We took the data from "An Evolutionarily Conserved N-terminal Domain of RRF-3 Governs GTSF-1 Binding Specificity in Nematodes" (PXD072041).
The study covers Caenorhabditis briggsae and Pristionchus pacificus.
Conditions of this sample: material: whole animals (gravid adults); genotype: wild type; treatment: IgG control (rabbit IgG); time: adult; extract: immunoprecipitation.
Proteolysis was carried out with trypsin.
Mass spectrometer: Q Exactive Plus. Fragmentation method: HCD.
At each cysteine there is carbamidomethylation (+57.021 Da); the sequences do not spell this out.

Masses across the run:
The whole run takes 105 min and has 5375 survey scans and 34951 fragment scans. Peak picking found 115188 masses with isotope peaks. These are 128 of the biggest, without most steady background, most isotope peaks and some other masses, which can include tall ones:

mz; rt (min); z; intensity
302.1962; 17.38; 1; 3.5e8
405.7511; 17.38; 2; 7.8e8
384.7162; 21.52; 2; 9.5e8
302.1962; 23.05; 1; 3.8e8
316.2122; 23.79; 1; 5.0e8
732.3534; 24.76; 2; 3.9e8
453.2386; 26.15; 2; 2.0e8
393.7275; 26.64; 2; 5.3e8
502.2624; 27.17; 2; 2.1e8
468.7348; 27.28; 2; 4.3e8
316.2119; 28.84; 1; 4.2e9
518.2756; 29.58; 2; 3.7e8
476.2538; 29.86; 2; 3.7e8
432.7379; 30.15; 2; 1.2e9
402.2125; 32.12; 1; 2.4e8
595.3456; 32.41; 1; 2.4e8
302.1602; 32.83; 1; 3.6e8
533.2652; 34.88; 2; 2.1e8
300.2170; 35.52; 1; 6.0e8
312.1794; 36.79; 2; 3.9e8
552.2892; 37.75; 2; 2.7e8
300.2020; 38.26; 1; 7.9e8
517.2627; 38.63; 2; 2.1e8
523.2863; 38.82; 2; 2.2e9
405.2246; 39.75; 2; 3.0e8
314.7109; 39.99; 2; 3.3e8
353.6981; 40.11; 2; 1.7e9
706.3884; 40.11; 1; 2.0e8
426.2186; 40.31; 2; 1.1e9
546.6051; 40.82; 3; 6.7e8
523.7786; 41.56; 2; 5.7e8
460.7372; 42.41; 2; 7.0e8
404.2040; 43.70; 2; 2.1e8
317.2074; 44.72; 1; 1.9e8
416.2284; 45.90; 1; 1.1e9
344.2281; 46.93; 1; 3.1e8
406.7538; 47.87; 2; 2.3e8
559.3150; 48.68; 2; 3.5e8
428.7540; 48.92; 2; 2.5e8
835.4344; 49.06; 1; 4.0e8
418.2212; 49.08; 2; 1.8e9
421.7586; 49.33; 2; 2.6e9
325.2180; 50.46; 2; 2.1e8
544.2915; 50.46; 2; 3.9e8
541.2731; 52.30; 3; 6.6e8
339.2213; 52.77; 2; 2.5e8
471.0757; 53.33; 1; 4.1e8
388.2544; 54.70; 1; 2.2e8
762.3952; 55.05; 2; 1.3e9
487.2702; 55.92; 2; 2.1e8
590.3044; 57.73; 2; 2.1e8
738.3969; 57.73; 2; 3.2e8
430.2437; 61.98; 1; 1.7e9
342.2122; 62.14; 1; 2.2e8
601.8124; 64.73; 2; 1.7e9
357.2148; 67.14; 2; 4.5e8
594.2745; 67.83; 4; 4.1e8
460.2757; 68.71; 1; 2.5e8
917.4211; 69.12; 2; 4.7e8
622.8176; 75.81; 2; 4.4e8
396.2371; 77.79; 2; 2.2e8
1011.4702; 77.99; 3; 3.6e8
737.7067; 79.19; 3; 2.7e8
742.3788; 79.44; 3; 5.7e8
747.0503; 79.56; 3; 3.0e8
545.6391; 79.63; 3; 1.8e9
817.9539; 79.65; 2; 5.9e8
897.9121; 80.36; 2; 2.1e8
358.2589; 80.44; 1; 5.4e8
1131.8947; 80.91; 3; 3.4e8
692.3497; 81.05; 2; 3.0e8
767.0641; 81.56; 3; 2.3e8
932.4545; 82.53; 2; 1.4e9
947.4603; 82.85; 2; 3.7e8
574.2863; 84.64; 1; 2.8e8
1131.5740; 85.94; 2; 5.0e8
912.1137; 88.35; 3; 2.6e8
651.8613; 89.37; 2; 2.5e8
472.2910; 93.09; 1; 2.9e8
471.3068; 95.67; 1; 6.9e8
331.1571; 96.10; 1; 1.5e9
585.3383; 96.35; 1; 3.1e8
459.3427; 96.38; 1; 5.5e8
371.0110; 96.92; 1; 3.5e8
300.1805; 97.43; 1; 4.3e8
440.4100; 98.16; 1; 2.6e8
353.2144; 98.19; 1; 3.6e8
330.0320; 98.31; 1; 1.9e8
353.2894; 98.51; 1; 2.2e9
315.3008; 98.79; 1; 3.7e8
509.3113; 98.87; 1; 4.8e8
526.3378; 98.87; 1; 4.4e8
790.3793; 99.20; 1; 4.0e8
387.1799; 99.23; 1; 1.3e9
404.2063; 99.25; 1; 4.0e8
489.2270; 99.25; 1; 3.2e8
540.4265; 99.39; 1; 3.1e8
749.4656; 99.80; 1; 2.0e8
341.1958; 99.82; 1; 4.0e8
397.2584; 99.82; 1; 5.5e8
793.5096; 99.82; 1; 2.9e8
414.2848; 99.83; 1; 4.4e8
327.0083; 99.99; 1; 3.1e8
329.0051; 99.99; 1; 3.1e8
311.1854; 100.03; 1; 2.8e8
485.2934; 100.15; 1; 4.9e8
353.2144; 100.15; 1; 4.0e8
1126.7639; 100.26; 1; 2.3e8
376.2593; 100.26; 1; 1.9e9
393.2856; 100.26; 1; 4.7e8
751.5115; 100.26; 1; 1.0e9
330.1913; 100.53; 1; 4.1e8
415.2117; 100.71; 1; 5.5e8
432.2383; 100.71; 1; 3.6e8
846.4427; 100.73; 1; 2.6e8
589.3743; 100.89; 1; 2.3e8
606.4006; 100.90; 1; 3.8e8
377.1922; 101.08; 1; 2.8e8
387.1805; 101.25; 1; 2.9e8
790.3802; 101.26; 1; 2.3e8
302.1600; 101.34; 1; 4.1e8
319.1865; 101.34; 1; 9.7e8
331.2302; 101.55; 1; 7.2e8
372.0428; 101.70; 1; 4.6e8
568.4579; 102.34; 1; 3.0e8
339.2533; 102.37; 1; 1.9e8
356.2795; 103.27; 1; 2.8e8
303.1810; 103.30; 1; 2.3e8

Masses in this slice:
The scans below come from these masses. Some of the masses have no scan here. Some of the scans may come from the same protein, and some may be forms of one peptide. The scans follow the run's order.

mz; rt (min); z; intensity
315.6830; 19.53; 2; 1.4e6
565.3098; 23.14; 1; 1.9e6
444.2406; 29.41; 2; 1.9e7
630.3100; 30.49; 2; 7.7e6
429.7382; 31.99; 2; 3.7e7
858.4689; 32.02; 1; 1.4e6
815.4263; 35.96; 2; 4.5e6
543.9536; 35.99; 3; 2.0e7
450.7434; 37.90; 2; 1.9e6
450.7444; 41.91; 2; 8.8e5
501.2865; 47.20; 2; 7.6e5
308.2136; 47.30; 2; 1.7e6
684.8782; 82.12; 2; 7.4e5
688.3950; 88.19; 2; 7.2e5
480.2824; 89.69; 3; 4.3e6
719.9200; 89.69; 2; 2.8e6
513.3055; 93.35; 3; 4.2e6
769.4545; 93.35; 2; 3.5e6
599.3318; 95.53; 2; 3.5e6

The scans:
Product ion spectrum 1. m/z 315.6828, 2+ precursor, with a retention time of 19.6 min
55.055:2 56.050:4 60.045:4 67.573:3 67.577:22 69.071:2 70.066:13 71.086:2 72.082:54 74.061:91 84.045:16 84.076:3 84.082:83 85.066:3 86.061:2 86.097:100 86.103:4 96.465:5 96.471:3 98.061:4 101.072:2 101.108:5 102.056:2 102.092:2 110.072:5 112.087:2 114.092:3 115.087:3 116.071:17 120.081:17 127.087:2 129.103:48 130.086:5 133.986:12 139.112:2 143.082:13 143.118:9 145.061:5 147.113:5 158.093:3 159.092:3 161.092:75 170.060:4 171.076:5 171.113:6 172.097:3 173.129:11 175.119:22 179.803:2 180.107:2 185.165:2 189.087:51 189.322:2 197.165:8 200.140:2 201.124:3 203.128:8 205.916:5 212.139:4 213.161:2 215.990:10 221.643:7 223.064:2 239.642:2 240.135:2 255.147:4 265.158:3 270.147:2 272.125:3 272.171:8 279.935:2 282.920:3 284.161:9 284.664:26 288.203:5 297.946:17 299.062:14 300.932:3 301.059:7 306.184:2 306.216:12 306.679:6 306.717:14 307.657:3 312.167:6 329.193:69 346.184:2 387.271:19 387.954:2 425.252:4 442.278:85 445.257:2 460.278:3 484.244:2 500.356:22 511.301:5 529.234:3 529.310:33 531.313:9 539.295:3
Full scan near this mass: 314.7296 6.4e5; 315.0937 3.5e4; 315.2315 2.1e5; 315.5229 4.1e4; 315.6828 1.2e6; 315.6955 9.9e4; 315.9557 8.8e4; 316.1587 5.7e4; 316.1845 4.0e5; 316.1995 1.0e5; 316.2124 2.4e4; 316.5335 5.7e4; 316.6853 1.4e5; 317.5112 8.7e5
ID: no reliable match

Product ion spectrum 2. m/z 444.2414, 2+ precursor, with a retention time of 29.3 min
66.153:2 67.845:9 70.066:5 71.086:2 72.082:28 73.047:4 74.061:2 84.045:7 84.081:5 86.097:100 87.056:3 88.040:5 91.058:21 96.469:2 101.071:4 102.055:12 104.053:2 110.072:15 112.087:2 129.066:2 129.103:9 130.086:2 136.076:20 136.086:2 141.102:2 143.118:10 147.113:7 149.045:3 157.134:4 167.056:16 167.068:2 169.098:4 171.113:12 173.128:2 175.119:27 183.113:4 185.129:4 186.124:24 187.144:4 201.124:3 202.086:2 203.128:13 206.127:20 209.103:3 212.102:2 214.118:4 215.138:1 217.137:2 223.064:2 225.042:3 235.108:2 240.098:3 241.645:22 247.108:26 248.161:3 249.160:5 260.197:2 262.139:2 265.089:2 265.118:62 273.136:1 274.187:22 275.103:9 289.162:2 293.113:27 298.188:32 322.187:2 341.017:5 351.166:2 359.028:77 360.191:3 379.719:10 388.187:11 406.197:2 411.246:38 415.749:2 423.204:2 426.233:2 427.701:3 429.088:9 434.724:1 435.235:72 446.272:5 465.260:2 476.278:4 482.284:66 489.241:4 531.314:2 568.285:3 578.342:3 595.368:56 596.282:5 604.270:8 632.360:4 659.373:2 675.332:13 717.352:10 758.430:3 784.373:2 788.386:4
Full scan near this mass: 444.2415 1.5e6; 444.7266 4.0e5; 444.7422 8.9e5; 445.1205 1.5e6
ID: EYLAHVR, probability 0.99
From: ATP synthase subunit alpha, mitochondrial (WBGene00281648, A0A2A6BWC8, Pristionchus pacificus)
Ions assigned: [(72.082, "imm V"), (84.045, "imm E-H2O"), (86.097, "imm L/I"), (102.055, "a1"), (110.072, "imm H"), (112.087, "imm R-NH3"), (136.076, "imm Y"), (157.134, "int LA-CO"), (175.119, "y1"), (185.129, "int LA"), (209.103, "int AH"), (241.645, "y4++"), (265.118, "a2"), (274.187, "y2"), (275.103, "b2-H2O"), (293.113, "b2"), (298.188, "y5++"), (322.187, "int LAH"), (379.719, "y6++"), (388.187, "b3-H2O"), (406.197, "b3"), (411.246, "y3"), (435.235, "precursor-H2O++"), (465.260, "y4-NH3"), (482.284, "y4"), (578.342, "y5-NH3"), (595.368, "y5"), (596.282, "b5-H2O"), (758.430, "y6")]

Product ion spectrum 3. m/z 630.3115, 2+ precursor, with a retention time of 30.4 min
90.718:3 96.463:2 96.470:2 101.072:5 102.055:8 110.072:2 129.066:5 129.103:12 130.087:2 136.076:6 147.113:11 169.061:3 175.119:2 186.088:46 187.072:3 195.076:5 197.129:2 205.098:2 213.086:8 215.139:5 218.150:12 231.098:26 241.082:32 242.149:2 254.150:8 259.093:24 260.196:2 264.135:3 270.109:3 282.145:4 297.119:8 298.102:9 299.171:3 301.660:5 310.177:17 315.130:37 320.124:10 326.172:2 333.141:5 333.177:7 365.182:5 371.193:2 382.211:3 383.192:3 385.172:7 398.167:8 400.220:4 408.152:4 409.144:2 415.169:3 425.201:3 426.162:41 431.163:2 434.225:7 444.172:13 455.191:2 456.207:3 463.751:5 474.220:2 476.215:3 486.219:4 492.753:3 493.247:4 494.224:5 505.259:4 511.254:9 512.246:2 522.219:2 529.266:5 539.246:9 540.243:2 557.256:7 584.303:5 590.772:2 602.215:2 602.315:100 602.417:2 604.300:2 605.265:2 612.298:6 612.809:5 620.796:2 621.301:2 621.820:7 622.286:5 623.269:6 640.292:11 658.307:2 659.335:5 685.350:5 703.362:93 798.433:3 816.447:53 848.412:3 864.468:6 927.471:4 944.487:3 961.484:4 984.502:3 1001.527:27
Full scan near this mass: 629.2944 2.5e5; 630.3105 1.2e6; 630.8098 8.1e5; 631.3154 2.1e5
ID: EEGQITPATDAK, probability 0.99
From: ATP synthase subunit alpha, mitochondrial (WBGene00281648, A0A2A6BWC8, Pristionchus pacificus)
Ions assigned: [(101.072, "imm Q"), (102.055, "a1"), (129.103, "y1-H2O"), (130.087, "y1-NH3"), (147.113, "y1"), (169.061, "int EG-H2O"), (186.088, "int GQ"), (187.072, "int EG"), (197.129, "int IT-H2O"), (215.139, "int IT"), (218.150, "y2"), (231.098, "a2"), (241.082, "b2-H2O"), (242.149, "int QI"), (259.093, "b2"), (297.119, "int EGQ-H2O"), (298.102, "b3-H2O"), (299.171, "int GQI"), (301.660, "y6++"), (315.130, "int EGQ"), (333.177, "y3"), (371.193, "int TPAT"), (385.172, "int PATD"), (400.220, "int GQIT"), (426.162, "b4-H2O"), (434.225, "y4"), (444.172, "b4"), (456.207, "int PATDA"), (463.751, "y9-H2O++"), (492.753, "y10-NH3++"), (505.259, "y5"), (539.246, "b5-H2O"), (557.256, "b5"), (584.303, "y6-H2O"), (602.315, "y6"), (621.301, "precursor-H2O++"), (640.292, "b6-H2O"), (658.307, "b6"), (685.350, "y7-H2O"), (703.362, "y7"), (798.433, "y8-H2O"), (816.447, "y8"), (927.471, "y9-NH3"), (984.502, "y10-NH3"), (1001.527, "y10")]

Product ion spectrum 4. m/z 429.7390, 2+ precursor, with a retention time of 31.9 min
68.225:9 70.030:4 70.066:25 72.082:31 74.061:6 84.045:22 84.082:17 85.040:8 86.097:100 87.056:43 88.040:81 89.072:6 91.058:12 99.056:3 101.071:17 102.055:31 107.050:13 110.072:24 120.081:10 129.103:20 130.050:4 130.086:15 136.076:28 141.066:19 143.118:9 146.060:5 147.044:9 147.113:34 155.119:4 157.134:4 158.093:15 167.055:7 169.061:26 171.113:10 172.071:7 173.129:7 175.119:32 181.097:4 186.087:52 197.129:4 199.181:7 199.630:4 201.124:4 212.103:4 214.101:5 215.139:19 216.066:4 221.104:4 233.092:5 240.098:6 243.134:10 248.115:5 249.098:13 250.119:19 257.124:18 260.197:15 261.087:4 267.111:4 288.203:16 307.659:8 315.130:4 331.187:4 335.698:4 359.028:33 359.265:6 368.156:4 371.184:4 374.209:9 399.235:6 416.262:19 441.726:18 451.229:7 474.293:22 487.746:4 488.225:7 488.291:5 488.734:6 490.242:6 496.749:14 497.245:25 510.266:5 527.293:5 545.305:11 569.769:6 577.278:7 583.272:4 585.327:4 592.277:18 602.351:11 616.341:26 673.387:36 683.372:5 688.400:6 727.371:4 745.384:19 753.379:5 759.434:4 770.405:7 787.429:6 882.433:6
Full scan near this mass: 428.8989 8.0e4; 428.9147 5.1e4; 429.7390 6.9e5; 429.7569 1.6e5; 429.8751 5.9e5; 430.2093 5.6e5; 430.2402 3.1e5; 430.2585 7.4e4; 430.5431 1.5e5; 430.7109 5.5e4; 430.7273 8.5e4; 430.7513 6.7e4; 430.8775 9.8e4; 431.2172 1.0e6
ID: ANAQDVLK, probability 0.99
From: ATP synthase subunit alpha, mitochondrial (WBGene00281648, A0A2A6BWC8, Pristionchus pacificus)
Ions assigned: [(72.082, "imm V"), (84.045, "imm Q-NH3"), (84.082, "imm K-NH3"), (86.097, "imm L/I"), (87.056, "imm N"), (88.040, "imm D"), (101.071, "imm Q"), (129.103, "y1-H2O"), (130.086, "y1-NH3"), (147.113, "y1"), (158.093, "a2"), (169.061, "b2-NH3"), (186.087, "b2"), (240.098, "b3-NH3"), (257.124, "b3"), (260.197, "y2"), (315.130, "int AQD"), (359.265, "y3"), (368.156, "b4-NH3"), (474.293, "y4"), (585.327, "y5-NH3"), (602.351, "y5"), (673.387, "y6"), (770.405, "y7-NH3"), (787.429, "y7")]

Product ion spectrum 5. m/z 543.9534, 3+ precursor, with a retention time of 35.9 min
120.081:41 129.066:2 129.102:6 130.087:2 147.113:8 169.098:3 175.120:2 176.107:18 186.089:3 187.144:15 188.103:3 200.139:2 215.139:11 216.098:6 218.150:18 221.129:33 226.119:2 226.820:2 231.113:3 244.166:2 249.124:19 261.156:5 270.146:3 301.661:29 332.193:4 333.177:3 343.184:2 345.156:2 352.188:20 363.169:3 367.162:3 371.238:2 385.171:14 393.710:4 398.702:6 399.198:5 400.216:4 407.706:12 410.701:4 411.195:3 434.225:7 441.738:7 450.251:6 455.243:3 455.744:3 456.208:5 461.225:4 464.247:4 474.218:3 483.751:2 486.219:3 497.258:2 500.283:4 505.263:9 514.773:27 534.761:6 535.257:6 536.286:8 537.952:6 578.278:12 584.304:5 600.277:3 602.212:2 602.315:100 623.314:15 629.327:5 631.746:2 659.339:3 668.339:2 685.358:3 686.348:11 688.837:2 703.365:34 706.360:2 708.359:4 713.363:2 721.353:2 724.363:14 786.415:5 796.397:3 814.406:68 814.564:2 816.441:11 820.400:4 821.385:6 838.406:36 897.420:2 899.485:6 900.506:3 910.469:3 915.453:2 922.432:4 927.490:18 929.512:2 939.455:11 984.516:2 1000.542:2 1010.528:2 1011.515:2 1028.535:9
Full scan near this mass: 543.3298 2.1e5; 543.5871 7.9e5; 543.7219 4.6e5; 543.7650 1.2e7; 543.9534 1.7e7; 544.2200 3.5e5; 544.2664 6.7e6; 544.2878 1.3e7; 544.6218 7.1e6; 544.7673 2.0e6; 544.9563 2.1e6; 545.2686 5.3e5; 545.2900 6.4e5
Relative to scan 3, this peptide measures about 370.23 Da heavier. Shared peaks include that scan's y2, y3, y4, y5, y6, y6++, y7 and y8. Shifted by that mass: that scan's b2 to 629.327 (b5 here), b4 to 814.406 (b7 here), b5 to 927.490 (b8 here), b6 to 1028.535 (b9 here).
ID: TIREEGQITPATDAK, probability 0.99
From: ATP synthase subunit alpha, mitochondrial (WBGene00281648, A0A2A6BWC8, Pristionchus pacificus)
Ions assigned: [(129.102, "y1-H2O"), (130.087, "y1-NH3"), (147.113, "y1"), (169.098, "int PA"), (186.089, "int GQ"), (187.144, "a2"), (200.139, "y2-H2O"), (215.139, "b2"), (218.150, "y2"), (270.146, "int TPA"), (301.661, "y6++"), (333.177, "y3"), (343.184, "y7-H2O++"), (352.188, "y7++"), (371.238, "b3"), (385.171, "int PATD"), (398.702, "b7-H2O++"), (399.198, "b7-NH3++"), (400.216, "y8-NH3++"), (407.706, "b7++"), (434.225, "y4"), (455.243, "b8-H2O++"), (455.744, "b8-H2O++ 13C"), (456.208, "int PATDA"), (464.247, "b8++"), (500.283, "b4"), (505.263, "y5"), (514.773, "b9++"), (537.952, "precursor-H2O+++"), (584.304, "y6-H2O"), (602.315, "y6"), (629.327, "b5"), (668.339, "b6-H2O"), (685.358, "y7-H2O"), (686.348, "b6"), (703.365, "y7"), (708.359, "y13++"), (786.415, "a7"), (796.397, "b7-H2O"), (814.406, "b7"), (816.441, "y8"), (910.469, "b8-NH3"), (927.490, "b8"), (1000.542, "a9"), (1010.528, "b9-H2O"), (1011.515, "b9-NH3"), (1028.535, "b9")]

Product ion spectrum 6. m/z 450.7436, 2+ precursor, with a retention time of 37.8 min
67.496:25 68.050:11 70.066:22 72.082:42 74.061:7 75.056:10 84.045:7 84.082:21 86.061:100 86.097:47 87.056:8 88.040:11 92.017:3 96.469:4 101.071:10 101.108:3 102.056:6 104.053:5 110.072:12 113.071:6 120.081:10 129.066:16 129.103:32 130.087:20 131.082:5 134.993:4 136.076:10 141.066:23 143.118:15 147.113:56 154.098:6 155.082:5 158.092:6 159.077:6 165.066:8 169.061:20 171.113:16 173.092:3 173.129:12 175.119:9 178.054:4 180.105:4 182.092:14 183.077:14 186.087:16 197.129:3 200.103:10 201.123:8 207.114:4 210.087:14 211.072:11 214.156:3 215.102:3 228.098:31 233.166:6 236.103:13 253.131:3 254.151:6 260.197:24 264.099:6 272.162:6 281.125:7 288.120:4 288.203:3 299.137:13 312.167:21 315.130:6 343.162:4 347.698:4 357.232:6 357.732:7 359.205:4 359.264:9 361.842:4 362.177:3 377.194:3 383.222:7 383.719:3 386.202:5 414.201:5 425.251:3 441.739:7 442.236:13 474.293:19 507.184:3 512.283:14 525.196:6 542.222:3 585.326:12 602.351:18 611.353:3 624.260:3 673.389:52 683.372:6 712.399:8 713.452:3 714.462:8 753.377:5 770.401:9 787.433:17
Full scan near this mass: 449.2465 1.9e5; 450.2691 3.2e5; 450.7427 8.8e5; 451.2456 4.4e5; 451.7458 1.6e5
Against scan 4, the neutral mass is about 42.01 Da heavier. The peaks in common include that scan's y1, y2, y3, y4, y5, y6 and y7. Moved by the same mass: that scan's b2 to 228.098, b3 to 299.137.
ID: (+42.01)-ANAQDVLK, probability 0.70
From: ATP synthase subunit alpha, mitochondrial (WBGene00281648, A0A2A6BWC8, Pristionchus pacificus), if the peptide is right
Ions assigned: [(72.082, "imm V"), (84.045, "imm Q-NH3"), (84.082, "imm K-NH3"), (86.061, "a1"), (86.097, "imm L/I"), (87.056, "imm N"), (88.040, "imm D"), (101.071, "imm Q"), (101.108, "imm K"), (129.103, "y1-H2O"), (130.087, "y1-NH3"), (147.113, "y1"), (158.092, "int NA-CO"), (186.087, "int NA"), (200.103, "a2"), (210.087, "b2-H2O"), (211.072, "b2-NH3"), (215.102, "int DV"), (228.098, "b2"), (260.197, "y2"), (281.125, "b3-H2O"), (299.137, "b3"), (315.130, "int AQD"), (343.162, "int QDV"), (359.264, "y3"), (414.201, "int AQDV"), (441.739, "precursor-H2O++"), (474.293, "y4"), (525.196, "b5-NH3"), (542.222, "b5"), (585.326, "y5-NH3"), (602.351, "y5"), (624.260, "b6-NH3"), (673.389, "y6"), (770.401, "y7-NH3"), (787.433, "y7")]

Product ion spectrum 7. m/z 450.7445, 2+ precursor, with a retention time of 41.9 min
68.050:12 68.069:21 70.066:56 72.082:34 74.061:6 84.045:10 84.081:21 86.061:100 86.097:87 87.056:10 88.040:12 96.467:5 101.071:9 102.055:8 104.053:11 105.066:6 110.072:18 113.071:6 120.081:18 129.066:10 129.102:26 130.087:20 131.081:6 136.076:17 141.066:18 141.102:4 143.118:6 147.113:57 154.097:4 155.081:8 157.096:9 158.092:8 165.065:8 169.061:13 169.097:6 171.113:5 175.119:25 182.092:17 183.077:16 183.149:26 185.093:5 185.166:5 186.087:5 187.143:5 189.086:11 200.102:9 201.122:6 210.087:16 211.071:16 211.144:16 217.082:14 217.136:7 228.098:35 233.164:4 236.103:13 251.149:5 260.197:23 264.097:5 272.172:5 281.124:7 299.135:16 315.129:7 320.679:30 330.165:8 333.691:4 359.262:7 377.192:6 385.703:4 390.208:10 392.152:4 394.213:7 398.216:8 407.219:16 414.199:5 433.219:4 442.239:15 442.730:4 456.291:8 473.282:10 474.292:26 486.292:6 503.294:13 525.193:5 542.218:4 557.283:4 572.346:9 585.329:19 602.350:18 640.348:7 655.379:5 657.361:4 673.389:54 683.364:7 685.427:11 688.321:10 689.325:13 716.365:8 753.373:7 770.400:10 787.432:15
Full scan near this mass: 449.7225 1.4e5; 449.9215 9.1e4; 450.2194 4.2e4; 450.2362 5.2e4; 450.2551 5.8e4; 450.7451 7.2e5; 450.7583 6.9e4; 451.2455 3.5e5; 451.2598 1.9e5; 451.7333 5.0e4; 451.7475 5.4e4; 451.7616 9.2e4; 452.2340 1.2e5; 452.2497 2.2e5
Relative to scan 4, the neutral mass is about 42.01 Da heavier. Recurring here: scan 4's y1, y2, y3, y4, y5, y6 and y7. Moved by the same mass: that scan's b2 to 228.098, b3 to 299.135.
ID: (+42.01)-ANAQDVLK, probability 0.70
From: ATP synthase subunit alpha, mitochondrial (WBGene00281648, A0A2A6BWC8, Pristionchus pacificus), if the peptide is right
Ions assigned: [(72.082, "imm V"), (84.045, "imm Q-NH3"), (84.081, "imm K-NH3"), (86.061, "a1"), (86.097, "imm L/I"), (87.056, "imm N"), (88.040, "imm D"), (101.071, "imm Q"), (129.102, "y1-H2O"), (130.087, "y1-NH3"), (147.113, "y1"), (158.092, "int NA-CO"), (186.087, "int NA"), (200.102, "a2"), (210.087, "b2-H2O"), (211.071, "b2-NH3"), (228.098, "b2"), (260.197, "y2"), (281.124, "b3-H2O"), (299.135, "b3"), (315.129, "int AQD"), (359.262, "y3"), (385.703, "y7-NH3++"), (414.199, "int AQDV"), (474.292, "y4"), (525.193, "b5-NH3"), (542.218, "b5"), (585.329, "y5-NH3"), (602.350, "y5"), (655.379, "y6-H2O"), (673.389, "y6"), (770.400, "y7-NH3"), (787.432, "y7")]

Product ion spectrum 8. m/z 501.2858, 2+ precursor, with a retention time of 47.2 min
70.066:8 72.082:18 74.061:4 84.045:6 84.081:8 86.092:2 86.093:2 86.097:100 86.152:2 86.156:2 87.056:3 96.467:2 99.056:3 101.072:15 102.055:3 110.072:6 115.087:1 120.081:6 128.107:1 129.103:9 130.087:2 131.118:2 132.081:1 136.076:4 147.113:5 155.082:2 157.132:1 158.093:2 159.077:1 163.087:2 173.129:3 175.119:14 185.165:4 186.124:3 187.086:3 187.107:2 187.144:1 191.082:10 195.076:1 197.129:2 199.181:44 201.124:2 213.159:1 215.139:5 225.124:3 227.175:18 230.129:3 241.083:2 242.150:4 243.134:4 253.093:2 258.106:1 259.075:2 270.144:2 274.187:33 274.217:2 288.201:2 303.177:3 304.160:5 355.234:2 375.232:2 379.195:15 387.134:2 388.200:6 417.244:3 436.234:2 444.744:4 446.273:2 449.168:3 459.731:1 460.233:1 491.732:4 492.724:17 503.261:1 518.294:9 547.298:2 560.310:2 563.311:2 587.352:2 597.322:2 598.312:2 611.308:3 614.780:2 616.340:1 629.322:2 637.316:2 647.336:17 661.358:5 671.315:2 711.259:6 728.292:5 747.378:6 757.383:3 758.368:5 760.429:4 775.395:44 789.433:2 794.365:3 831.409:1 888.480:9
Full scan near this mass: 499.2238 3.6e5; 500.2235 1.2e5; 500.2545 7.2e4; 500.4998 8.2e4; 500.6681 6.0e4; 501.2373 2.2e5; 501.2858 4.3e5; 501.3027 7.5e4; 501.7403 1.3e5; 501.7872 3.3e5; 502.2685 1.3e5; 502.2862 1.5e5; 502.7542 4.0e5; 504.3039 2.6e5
ID: ILQETLER, probability 0.99
From: Acdh-13 (WBGene00094585, A0A2A6BXK5, Pristionchus pacificus)
Ions assigned: [(74.061, "imm T"), (84.045, "imm E-H2O"), (86.097, "imm L/I"), (101.072, "imm Q"), (102.055, "imm E"), (158.093, "y1-NH3"), (175.119, "y1"), (187.144, "int TL-CO"), (197.129, "int TL-H2O"), (199.181, "a2"), (215.139, "int TL"), (225.124, "int LE-H2O"), (227.175, "b2"), (242.150, "int LQ"), (243.134, "int LE"), (258.106, "int QE"), (304.160, "y2"), (355.234, "b3"), (379.195, "y6-H2O++"), (388.200, "y6++"), (417.244, "y3"), (436.234, "y7-NH3++"), (444.744, "y7++"), (518.294, "y4"), (629.322, "y5-H2O"), (647.336, "y5"), (757.383, "y6-H2O"), (758.368, "y6-NH3"), (775.395, "y6"), (888.480, "y7")]

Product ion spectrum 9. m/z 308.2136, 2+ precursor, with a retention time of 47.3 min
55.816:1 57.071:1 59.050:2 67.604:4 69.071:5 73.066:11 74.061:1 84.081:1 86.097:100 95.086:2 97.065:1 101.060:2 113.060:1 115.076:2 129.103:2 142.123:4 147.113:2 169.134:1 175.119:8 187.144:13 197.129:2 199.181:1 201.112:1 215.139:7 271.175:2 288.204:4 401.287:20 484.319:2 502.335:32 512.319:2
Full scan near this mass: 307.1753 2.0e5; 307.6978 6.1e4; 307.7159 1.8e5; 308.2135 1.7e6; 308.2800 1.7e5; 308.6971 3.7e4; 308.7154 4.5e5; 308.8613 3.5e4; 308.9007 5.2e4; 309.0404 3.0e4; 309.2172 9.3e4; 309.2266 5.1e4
ID: no reliable match

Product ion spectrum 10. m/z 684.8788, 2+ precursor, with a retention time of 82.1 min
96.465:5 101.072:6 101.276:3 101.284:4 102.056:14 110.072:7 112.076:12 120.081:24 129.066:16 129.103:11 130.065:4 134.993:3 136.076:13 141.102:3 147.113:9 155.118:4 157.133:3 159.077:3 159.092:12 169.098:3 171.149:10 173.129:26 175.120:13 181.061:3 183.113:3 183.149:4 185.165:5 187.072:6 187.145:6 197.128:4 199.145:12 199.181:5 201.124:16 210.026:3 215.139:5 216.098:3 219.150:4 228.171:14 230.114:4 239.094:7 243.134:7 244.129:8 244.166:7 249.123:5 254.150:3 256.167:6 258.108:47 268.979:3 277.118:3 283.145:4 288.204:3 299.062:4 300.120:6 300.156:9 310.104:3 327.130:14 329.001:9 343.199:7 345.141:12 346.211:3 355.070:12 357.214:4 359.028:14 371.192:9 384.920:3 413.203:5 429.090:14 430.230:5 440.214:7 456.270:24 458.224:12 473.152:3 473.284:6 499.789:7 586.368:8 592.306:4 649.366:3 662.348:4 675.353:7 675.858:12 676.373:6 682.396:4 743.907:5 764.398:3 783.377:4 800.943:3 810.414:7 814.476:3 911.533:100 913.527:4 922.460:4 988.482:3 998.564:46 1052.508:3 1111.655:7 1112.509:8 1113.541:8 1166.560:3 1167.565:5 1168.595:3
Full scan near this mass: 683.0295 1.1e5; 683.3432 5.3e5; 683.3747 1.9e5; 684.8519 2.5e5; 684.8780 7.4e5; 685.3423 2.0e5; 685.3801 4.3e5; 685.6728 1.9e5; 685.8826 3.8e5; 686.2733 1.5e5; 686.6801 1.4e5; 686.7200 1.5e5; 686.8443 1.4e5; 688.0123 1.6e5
ID: AGELSPEVLNALR, probability 0.99
From: Acdh-13 (WBGene00094585, A0A2A6BXK5, Pristionchus pacificus)
Ions assigned: [(101.072, "a2"), (102.056, "imm E"), (129.066, "b2"), (175.120, "y1"), (230.114, "a3"), (258.108, "b3"), (288.204, "y2"), (300.156, "int GEL"), (343.199, "a4"), (371.192, "b4"), (413.203, "int SPEV"), (430.230, "a5"), (440.214, "b5-H2O"), (456.270, "y8++"), (458.224, "b5"), (473.284, "y4"), (499.789, "y9++"), (586.368, "y5"), (649.366, "y12++"), (676.373, "precursor-NH3++"), (814.476, "y7"), (911.533, "y8"), (998.564, "y9"), (1111.655, "y10")]

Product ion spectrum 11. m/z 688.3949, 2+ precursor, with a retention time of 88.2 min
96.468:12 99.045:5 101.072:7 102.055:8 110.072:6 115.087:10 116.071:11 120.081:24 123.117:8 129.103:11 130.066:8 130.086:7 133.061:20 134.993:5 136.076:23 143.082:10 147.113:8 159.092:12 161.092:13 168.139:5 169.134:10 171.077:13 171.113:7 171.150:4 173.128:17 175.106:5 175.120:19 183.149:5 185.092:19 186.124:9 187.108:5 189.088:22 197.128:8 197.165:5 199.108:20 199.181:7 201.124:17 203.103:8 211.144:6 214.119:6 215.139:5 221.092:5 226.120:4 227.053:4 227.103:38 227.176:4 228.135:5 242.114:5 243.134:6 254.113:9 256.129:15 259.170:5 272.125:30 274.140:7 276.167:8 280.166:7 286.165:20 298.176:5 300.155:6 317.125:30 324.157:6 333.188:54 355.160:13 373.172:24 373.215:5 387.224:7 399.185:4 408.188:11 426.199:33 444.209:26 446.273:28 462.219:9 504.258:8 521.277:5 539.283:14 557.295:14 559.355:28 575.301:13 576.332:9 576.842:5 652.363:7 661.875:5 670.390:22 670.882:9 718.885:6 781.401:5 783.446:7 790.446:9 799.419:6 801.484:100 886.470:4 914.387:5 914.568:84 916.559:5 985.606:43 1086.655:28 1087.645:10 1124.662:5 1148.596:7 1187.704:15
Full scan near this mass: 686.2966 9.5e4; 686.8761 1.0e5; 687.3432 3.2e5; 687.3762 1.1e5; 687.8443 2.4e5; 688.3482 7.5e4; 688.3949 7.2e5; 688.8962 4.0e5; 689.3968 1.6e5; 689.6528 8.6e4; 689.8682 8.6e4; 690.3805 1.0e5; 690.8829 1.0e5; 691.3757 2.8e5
ID: STTTALLEILGTR, probability 0.99
From: Acdh-13 (WBGene00094585, A0A2A6BXK5, Pristionchus pacificus)
Ions assigned: [(102.055, "imm E"), (161.092, "a2"), (171.077, "b2-H2O"), (171.113, "int LG"), (175.106, "int TT-CO"), (175.120, "y1"), (185.092, "int TT-H2O"), (189.088, "b2"), (199.181, "int LL-CO"), (203.103, "int TT"), (215.139, "int LE-CO"), (227.176, "int LL"), (243.134, "int LE"), (256.129, "int TTA-H2O"), (272.125, "b3-H2O"), (274.140, "int TTA"), (276.167, "y2"), (333.188, "y3"), (373.172, "b4-H2O"), (387.224, "int TTAL"), (444.209, "b5-H2O"), (446.273, "y4"), (462.219, "b5"), (557.295, "b6-H2O"), (559.355, "y5"), (575.301, "b6"), (799.419, "b8-H2O"), (801.484, "y7"), (914.568, "y8"), (985.606, "y9"), (1086.655, "y10"), (1187.704, "y11")]

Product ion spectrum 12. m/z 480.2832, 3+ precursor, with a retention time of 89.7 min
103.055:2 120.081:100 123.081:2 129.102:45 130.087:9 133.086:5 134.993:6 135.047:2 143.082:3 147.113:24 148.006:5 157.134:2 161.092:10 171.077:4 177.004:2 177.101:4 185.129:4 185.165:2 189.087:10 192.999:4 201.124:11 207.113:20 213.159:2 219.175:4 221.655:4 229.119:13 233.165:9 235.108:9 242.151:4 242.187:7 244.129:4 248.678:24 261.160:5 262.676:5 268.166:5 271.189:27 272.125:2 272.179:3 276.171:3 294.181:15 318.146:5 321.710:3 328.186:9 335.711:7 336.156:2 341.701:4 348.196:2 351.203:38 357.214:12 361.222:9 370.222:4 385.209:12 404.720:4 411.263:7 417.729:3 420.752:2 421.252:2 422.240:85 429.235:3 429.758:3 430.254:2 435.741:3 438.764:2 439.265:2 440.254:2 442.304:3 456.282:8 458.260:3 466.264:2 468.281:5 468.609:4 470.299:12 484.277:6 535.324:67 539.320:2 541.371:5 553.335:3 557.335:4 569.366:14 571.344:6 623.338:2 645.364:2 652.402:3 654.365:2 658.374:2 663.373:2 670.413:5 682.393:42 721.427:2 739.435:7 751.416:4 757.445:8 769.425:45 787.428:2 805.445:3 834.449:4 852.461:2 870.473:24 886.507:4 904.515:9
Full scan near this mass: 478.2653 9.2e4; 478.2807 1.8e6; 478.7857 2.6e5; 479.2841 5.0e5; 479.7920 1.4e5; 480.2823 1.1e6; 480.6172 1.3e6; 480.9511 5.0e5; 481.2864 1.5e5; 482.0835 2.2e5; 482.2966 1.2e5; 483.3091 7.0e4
ID: LKDLVTSFLAGFK, probability 0.99
From: ATP synthase subunit alpha, mitochondrial (WBGene00281648, A0A2A6BWC8, Pristionchus pacificus)
Ions assigned: [(120.081, "imm F"), (129.102, "y1-H2O"), (130.087, "y1-NH3"), (147.113, "y1"), (157.134, "int LA-CO"), (161.092, "int TS-CO"), (171.077, "int TS-H2O"), (185.129, "int LA"), (185.165, "int LV-CO"), (189.087, "int TS"), (201.124, "int VT"), (207.113, "int SF-CO"), (213.159, "int LV"), (229.119, "int DL"), (233.165, "int FL-CO"), (235.108, "int SF"), (242.151, "int LAG"), (242.187, "b2"), (244.129, "int KD"), (261.160, "int FL"), (268.166, "y5++"), (276.171, "y2-H2O"), (294.181, "y2"), (318.146, "int TSF-H2O"), (328.186, "int DLV"), (335.711, "b6++"), (336.156, "int TSF"), (341.701, "y6++"), (351.203, "y3"), (357.214, "b3"), (370.222, "b7-H2O++"), (422.240, "y4"), (429.235, "int DLVT"), (435.741, "y8++"), (442.304, "a4"), (456.282, "int KDLV"), (470.299, "b4"), (535.324, "y5"), (541.371, "a5"), (569.366, "b5"), (652.402, "b6-H2O"), (663.373, "y12++"), (670.413, "b6"), (682.393, "y6"), (739.435, "b7-H2O"), (751.416, "y7-H2O"), (757.445, "b7"), (769.425, "y7"), (852.461, "y8-H2O"), (870.473, "y8"), (886.507, "b8-H2O"), (904.515, "b8")]

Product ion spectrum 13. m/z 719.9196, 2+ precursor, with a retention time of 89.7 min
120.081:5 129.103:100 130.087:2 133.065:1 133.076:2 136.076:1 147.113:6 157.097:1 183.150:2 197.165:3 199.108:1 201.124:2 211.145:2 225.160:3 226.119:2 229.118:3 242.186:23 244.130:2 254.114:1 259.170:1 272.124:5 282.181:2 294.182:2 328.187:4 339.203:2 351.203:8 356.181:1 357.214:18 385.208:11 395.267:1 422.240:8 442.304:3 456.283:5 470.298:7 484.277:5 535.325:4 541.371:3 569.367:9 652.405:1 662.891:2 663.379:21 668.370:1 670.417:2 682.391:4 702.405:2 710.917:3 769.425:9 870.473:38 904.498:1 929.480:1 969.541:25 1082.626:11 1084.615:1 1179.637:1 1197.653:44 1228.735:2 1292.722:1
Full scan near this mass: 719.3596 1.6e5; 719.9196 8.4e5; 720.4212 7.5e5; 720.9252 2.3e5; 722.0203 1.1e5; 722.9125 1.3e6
Same neutral mass as scan 12, in a different charge state and at about the same time. Shared peaks include that scan's y2, y3, y4, y5, y6, y7, y8 and y12++.
ID: LKDLVTSFLAGFK, probability 0.99
From: ATP synthase subunit alpha, mitochondrial (WBGene00281648, A0A2A6BWC8, Pristionchus pacificus)
Ions assigned: [(120.081, "imm F"), (129.103, "y1-H2O"), (130.087, "y1-NH3"), (147.113, "y1"), (201.124, "int VT"), (225.160, "b2-NH3"), (229.118, "int DL"), (242.186, "b2"), (244.130, "int KD"), (294.182, "y2"), (328.187, "int DLV"), (339.203, "b3-H2O"), (351.203, "y3"), (357.214, "b3"), (422.240, "y4"), (442.304, "a4"), (456.283, "int KDLV"), (470.298, "b4"), (535.325, "y5"), (541.371, "a5"), (569.367, "b5"), (652.405, "b6-H2O"), (663.379, "y12++"), (670.417, "b6"), (682.391, "y6"), (710.917, "precursor-H2O++"), (769.425, "y7"), (870.473, "y8"), (969.541, "y9"), (1082.626, "y10"), (1179.637, "y11-H2O"), (1197.653, "y11"), (1292.722, "b12")]

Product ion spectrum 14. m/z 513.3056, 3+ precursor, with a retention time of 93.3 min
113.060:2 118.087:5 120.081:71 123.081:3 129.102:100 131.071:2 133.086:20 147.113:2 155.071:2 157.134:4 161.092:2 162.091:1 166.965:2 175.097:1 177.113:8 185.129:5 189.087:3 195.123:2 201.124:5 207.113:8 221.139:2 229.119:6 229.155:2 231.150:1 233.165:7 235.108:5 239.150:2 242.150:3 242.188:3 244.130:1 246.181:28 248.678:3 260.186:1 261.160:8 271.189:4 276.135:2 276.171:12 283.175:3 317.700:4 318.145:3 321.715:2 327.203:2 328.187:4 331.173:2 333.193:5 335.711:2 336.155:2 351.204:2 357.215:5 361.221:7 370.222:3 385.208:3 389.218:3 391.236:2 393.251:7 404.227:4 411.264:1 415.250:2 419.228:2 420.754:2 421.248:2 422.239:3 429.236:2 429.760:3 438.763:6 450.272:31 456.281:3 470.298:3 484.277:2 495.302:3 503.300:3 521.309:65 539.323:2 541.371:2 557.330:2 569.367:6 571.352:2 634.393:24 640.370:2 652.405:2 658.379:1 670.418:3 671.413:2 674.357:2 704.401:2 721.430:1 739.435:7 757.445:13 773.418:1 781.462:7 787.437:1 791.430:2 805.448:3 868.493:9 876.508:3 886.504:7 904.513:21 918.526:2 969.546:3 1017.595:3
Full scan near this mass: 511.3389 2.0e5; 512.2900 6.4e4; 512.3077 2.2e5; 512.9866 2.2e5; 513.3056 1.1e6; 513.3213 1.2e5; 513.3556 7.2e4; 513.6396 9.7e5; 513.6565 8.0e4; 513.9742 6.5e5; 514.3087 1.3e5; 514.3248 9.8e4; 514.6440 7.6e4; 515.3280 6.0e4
Relative to scan 12, this peptide measures about 99.07 Da heavier. The peaks in common include that scan's b2, b3, b4, b5, b6, b6++, b7 and b8. Moved by the same mass: that scan's y1 to 246.181 (y2 here), y2 to 393.251 (y3 here), y3 to 450.272 (y4 here), y4 to 521.309 (y5 here), y5 to 634.393 (y6 here).
ID: LKDLVTSFLAGFKV, probability 0.98
From: ATP synthase subunit alpha, mitochondrial (WBGene00281648, A0A2A6BWC8, Pristionchus pacificus)
Ions assigned: [(118.087, "y1"), (120.081, "imm F"), (157.134, "int LA-CO"), (161.092, "int TS-CO"), (185.129, "int LA"), (189.087, "int TS"), (201.124, "int VT"), (207.113, "int SF-CO"), (229.119, "int DL"), (229.155, "y2-NH3"), (235.108, "int SF"), (242.150, "int LAG"), (242.188, "b2"), (244.130, "int KD"), (246.181, "y2"), (261.160, "y5++"), (276.135, "int AGF"), (276.171, "int FK"), (317.700, "y6++"), (318.145, "int TSF-H2O"), (328.187, "int DLV"), (333.193, "int GFK"), (335.711, "b6++"), (336.155, "int TSF"), (357.215, "b3"), (370.222, "b7-H2O++"), (389.218, "int FLAG"), (391.236, "y7++"), (393.251, "y3"), (404.227, "int AGFK"), (419.228, "int SFLA"), (429.236, "int DLVT"), (450.272, "y4"), (456.281, "int KDLV"), (470.298, "b4"), (521.309, "y5"), (541.371, "a5"), (569.367, "b5"), (634.393, "y6"), (652.405, "b6-H2O"), (670.418, "b6"), (704.401, "y13-NH3++"), (739.435, "b7-H2O"), (757.445, "b7"), (781.462, "y7"), (868.493, "y8"), (886.504, "b8-H2O"), (904.513, "b8"), (969.546, "y9"), (1017.595, "b9")]

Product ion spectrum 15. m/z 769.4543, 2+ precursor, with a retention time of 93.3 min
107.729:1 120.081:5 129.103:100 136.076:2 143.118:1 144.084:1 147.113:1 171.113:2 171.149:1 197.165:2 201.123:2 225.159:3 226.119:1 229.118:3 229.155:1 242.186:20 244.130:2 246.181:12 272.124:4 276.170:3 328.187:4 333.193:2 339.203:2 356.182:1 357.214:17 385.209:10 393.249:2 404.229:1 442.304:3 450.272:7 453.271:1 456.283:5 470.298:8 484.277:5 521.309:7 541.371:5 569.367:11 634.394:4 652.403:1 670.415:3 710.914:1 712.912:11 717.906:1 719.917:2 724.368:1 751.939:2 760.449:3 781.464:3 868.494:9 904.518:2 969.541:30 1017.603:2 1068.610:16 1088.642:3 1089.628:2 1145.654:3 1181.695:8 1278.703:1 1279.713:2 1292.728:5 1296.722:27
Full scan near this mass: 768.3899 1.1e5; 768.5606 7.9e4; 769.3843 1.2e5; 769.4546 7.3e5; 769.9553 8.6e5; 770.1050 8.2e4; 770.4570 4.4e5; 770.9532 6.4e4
The same neutral mass as scan 14, in a different charge state and at about the same time. The peaks in common include scan 14's y2, y3, y4, y5, y6, y7, y8 and y9.
ID: LKDLVTSFLAGFKV, probability 0.99
From: ATP synthase subunit alpha, mitochondrial (WBGene00281648, A0A2A6BWC8, Pristionchus pacificus)
Ions assigned: [(120.081, "imm F"), (201.123, "int VT"), (225.159, "b2-NH3"), (229.118, "int DL"), (229.155, "y2-NH3"), (242.186, "b2"), (244.130, "int KD"), (246.181, "y2"), (276.170, "int FK"), (328.187, "int DLV"), (333.193, "int GFK"), (339.203, "b3-H2O"), (357.214, "b3"), (393.249, "y3"), (404.229, "int AGFK"), (442.304, "a4"), (450.272, "y4"), (453.271, "b4-NH3"), (456.283, "int KDLV"), (470.298, "b4"), (521.309, "y5"), (541.371, "a5"), (569.367, "b5"), (634.394, "y6"), (652.403, "b6-H2O"), (670.415, "b6"), (710.914, "b13++"), (712.912, "y13++"), (760.449, "precursor-H2O++"), (781.464, "y7"), (868.494, "y8"), (904.518, "b8"), (969.541, "y9"), (1017.603, "b9"), (1068.610, "y10"), (1088.642, "b10"), (1145.654, "b11"), (1181.695, "y11"), (1278.703, "y12-H2O"), (1292.728, "b12"), (1296.722, "y12")]

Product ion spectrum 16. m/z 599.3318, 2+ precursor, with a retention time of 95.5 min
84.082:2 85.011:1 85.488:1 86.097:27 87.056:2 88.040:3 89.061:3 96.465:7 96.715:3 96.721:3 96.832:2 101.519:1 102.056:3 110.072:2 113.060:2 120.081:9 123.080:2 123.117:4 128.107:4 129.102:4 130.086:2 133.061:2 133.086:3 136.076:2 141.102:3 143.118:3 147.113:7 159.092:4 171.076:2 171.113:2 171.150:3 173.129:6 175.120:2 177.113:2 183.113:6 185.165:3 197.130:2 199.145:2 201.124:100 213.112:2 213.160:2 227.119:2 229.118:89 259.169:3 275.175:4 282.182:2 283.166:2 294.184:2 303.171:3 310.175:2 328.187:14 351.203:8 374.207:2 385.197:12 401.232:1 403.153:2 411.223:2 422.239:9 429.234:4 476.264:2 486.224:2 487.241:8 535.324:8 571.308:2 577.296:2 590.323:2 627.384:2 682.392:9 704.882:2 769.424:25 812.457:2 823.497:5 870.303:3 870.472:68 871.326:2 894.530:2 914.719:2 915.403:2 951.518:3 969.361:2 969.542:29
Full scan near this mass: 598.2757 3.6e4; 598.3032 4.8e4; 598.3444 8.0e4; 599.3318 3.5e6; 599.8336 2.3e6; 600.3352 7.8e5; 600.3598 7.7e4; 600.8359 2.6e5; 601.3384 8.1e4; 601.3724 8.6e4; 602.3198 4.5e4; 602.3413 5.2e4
Against scan 13, the neutral mass is about 241.18 Da lighter. Shared peaks include that scan's y2, y3, y4, y5, y6, y7, y8 and y9. Shifted by that mass: scan 13's b4 to 229.118 (b2 here), b5 to 328.187 (b3 here), b6 to 429.234 (b4 here).
ID: DLVTSFLAGFK, probability 0.99
From: ATP synthase subunit alpha, mitochondrial (WBGene00281648, A0A2A6BWC8, Pristionchus pacificus)
Ions assigned: [(84.082, "imm K-NH3"), (86.097, "imm L/I"), (88.040, "a1"), (120.081, "imm F"), (129.102, "y1-H2O"), (130.086, "y1-NH3"), (147.113, "y1"), (185.165, "int LV-CO"), (201.124, "a2"), (213.160, "int LV"), (229.118, "b2"), (294.184, "y2"), (310.175, "b3-H2O"), (328.187, "b3"), (351.203, "y3"), (411.223, "b4-H2O"), (422.239, "y4"), (429.234, "b4"), (476.264, "y9-H2O++"), (535.324, "y5"), (590.323, "precursor-H2O++"), (682.392, "y6"), (769.424, "y7"), (870.472, "y8"), (969.542, "y9")]

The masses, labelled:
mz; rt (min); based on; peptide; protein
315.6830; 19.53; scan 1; no label; -
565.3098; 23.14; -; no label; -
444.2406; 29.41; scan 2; EYLAHVR; ATP synthase subunit alpha, mitochondrial (A0A2A6BWC8)
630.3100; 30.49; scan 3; EEGQITPATDAK; ATP synthase subunit alpha, mitochondrial (A0A2A6BWC8)
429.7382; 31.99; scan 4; ANAQDVLK; ATP synthase subunit alpha, mitochondrial (A0A2A6BWC8)
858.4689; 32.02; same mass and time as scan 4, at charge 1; ANAQDVLK; ATP synthase subunit alpha, mitochondrial (A0A2A6BWC8)
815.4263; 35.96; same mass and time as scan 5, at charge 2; TIREEGQITPATDAK; ATP synthase subunit alpha, mitochondrial (A0A2A6BWC8)
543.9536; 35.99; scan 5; TIREEGQITPATDAK; ATP synthase subunit alpha, mitochondrial (A0A2A6BWC8)
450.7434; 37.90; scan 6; (+42.01)-ANAQDVLK (uncertain); ATP synthase subunit alpha, mitochondrial (A0A2A6BWC8), if the peptide is right
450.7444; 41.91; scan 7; (+42.01)-ANAQDVLK (uncertain); ATP synthase subunit alpha, mitochondrial (A0A2A6BWC8), if the peptide is right
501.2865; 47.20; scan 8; ILQETLER; Acdh-13 (A0A2A6BXK5)
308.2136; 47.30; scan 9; no label; -
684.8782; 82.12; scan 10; AGELSPEVLNALR; Acdh-13 (A0A2A6BXK5)
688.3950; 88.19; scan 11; STTTALLEILGTR; Acdh-13 (A0A2A6BXK5)
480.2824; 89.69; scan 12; LKDLVTSFLAGFK; ATP synthase subunit alpha, mitochondrial (A0A2A6BWC8)
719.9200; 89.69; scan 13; LKDLVTSFLAGFK; ATP synthase subunit alpha, mitochondrial (A0A2A6BWC8)
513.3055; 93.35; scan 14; LKDLVTSFLAGFKV; ATP synthase subunit alpha, mitochondrial (A0A2A6BWC8)
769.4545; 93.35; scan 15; LKDLVTSFLAGFKV; ATP synthase subunit alpha, mitochondrial (A0A2A6BWC8)
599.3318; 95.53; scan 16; DLVTSFLAGFK; ATP synthase subunit alpha, mitochondrial (A0A2A6BWC8)

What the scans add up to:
- Scans 2, 3, 4, 5, 12, 13, 14, 15 and 16: 7 peptides of ATP synthase subunit alpha, mitochondrial (WBGene00281648, A0A2A6BWC8, Pristionchus pacificus). These scans cover residues 1211-1254 of its 1254 residues. Scans 6 and 7 may belong here too.
- Scans 8, 10 and 11: 3 peptides of Acdh-13 (WBGene00094585, A0A2A6BXK5, Pristionchus pacificus). These scans cover residues 87-94, 104-116 and 402-414 of its 625 residues.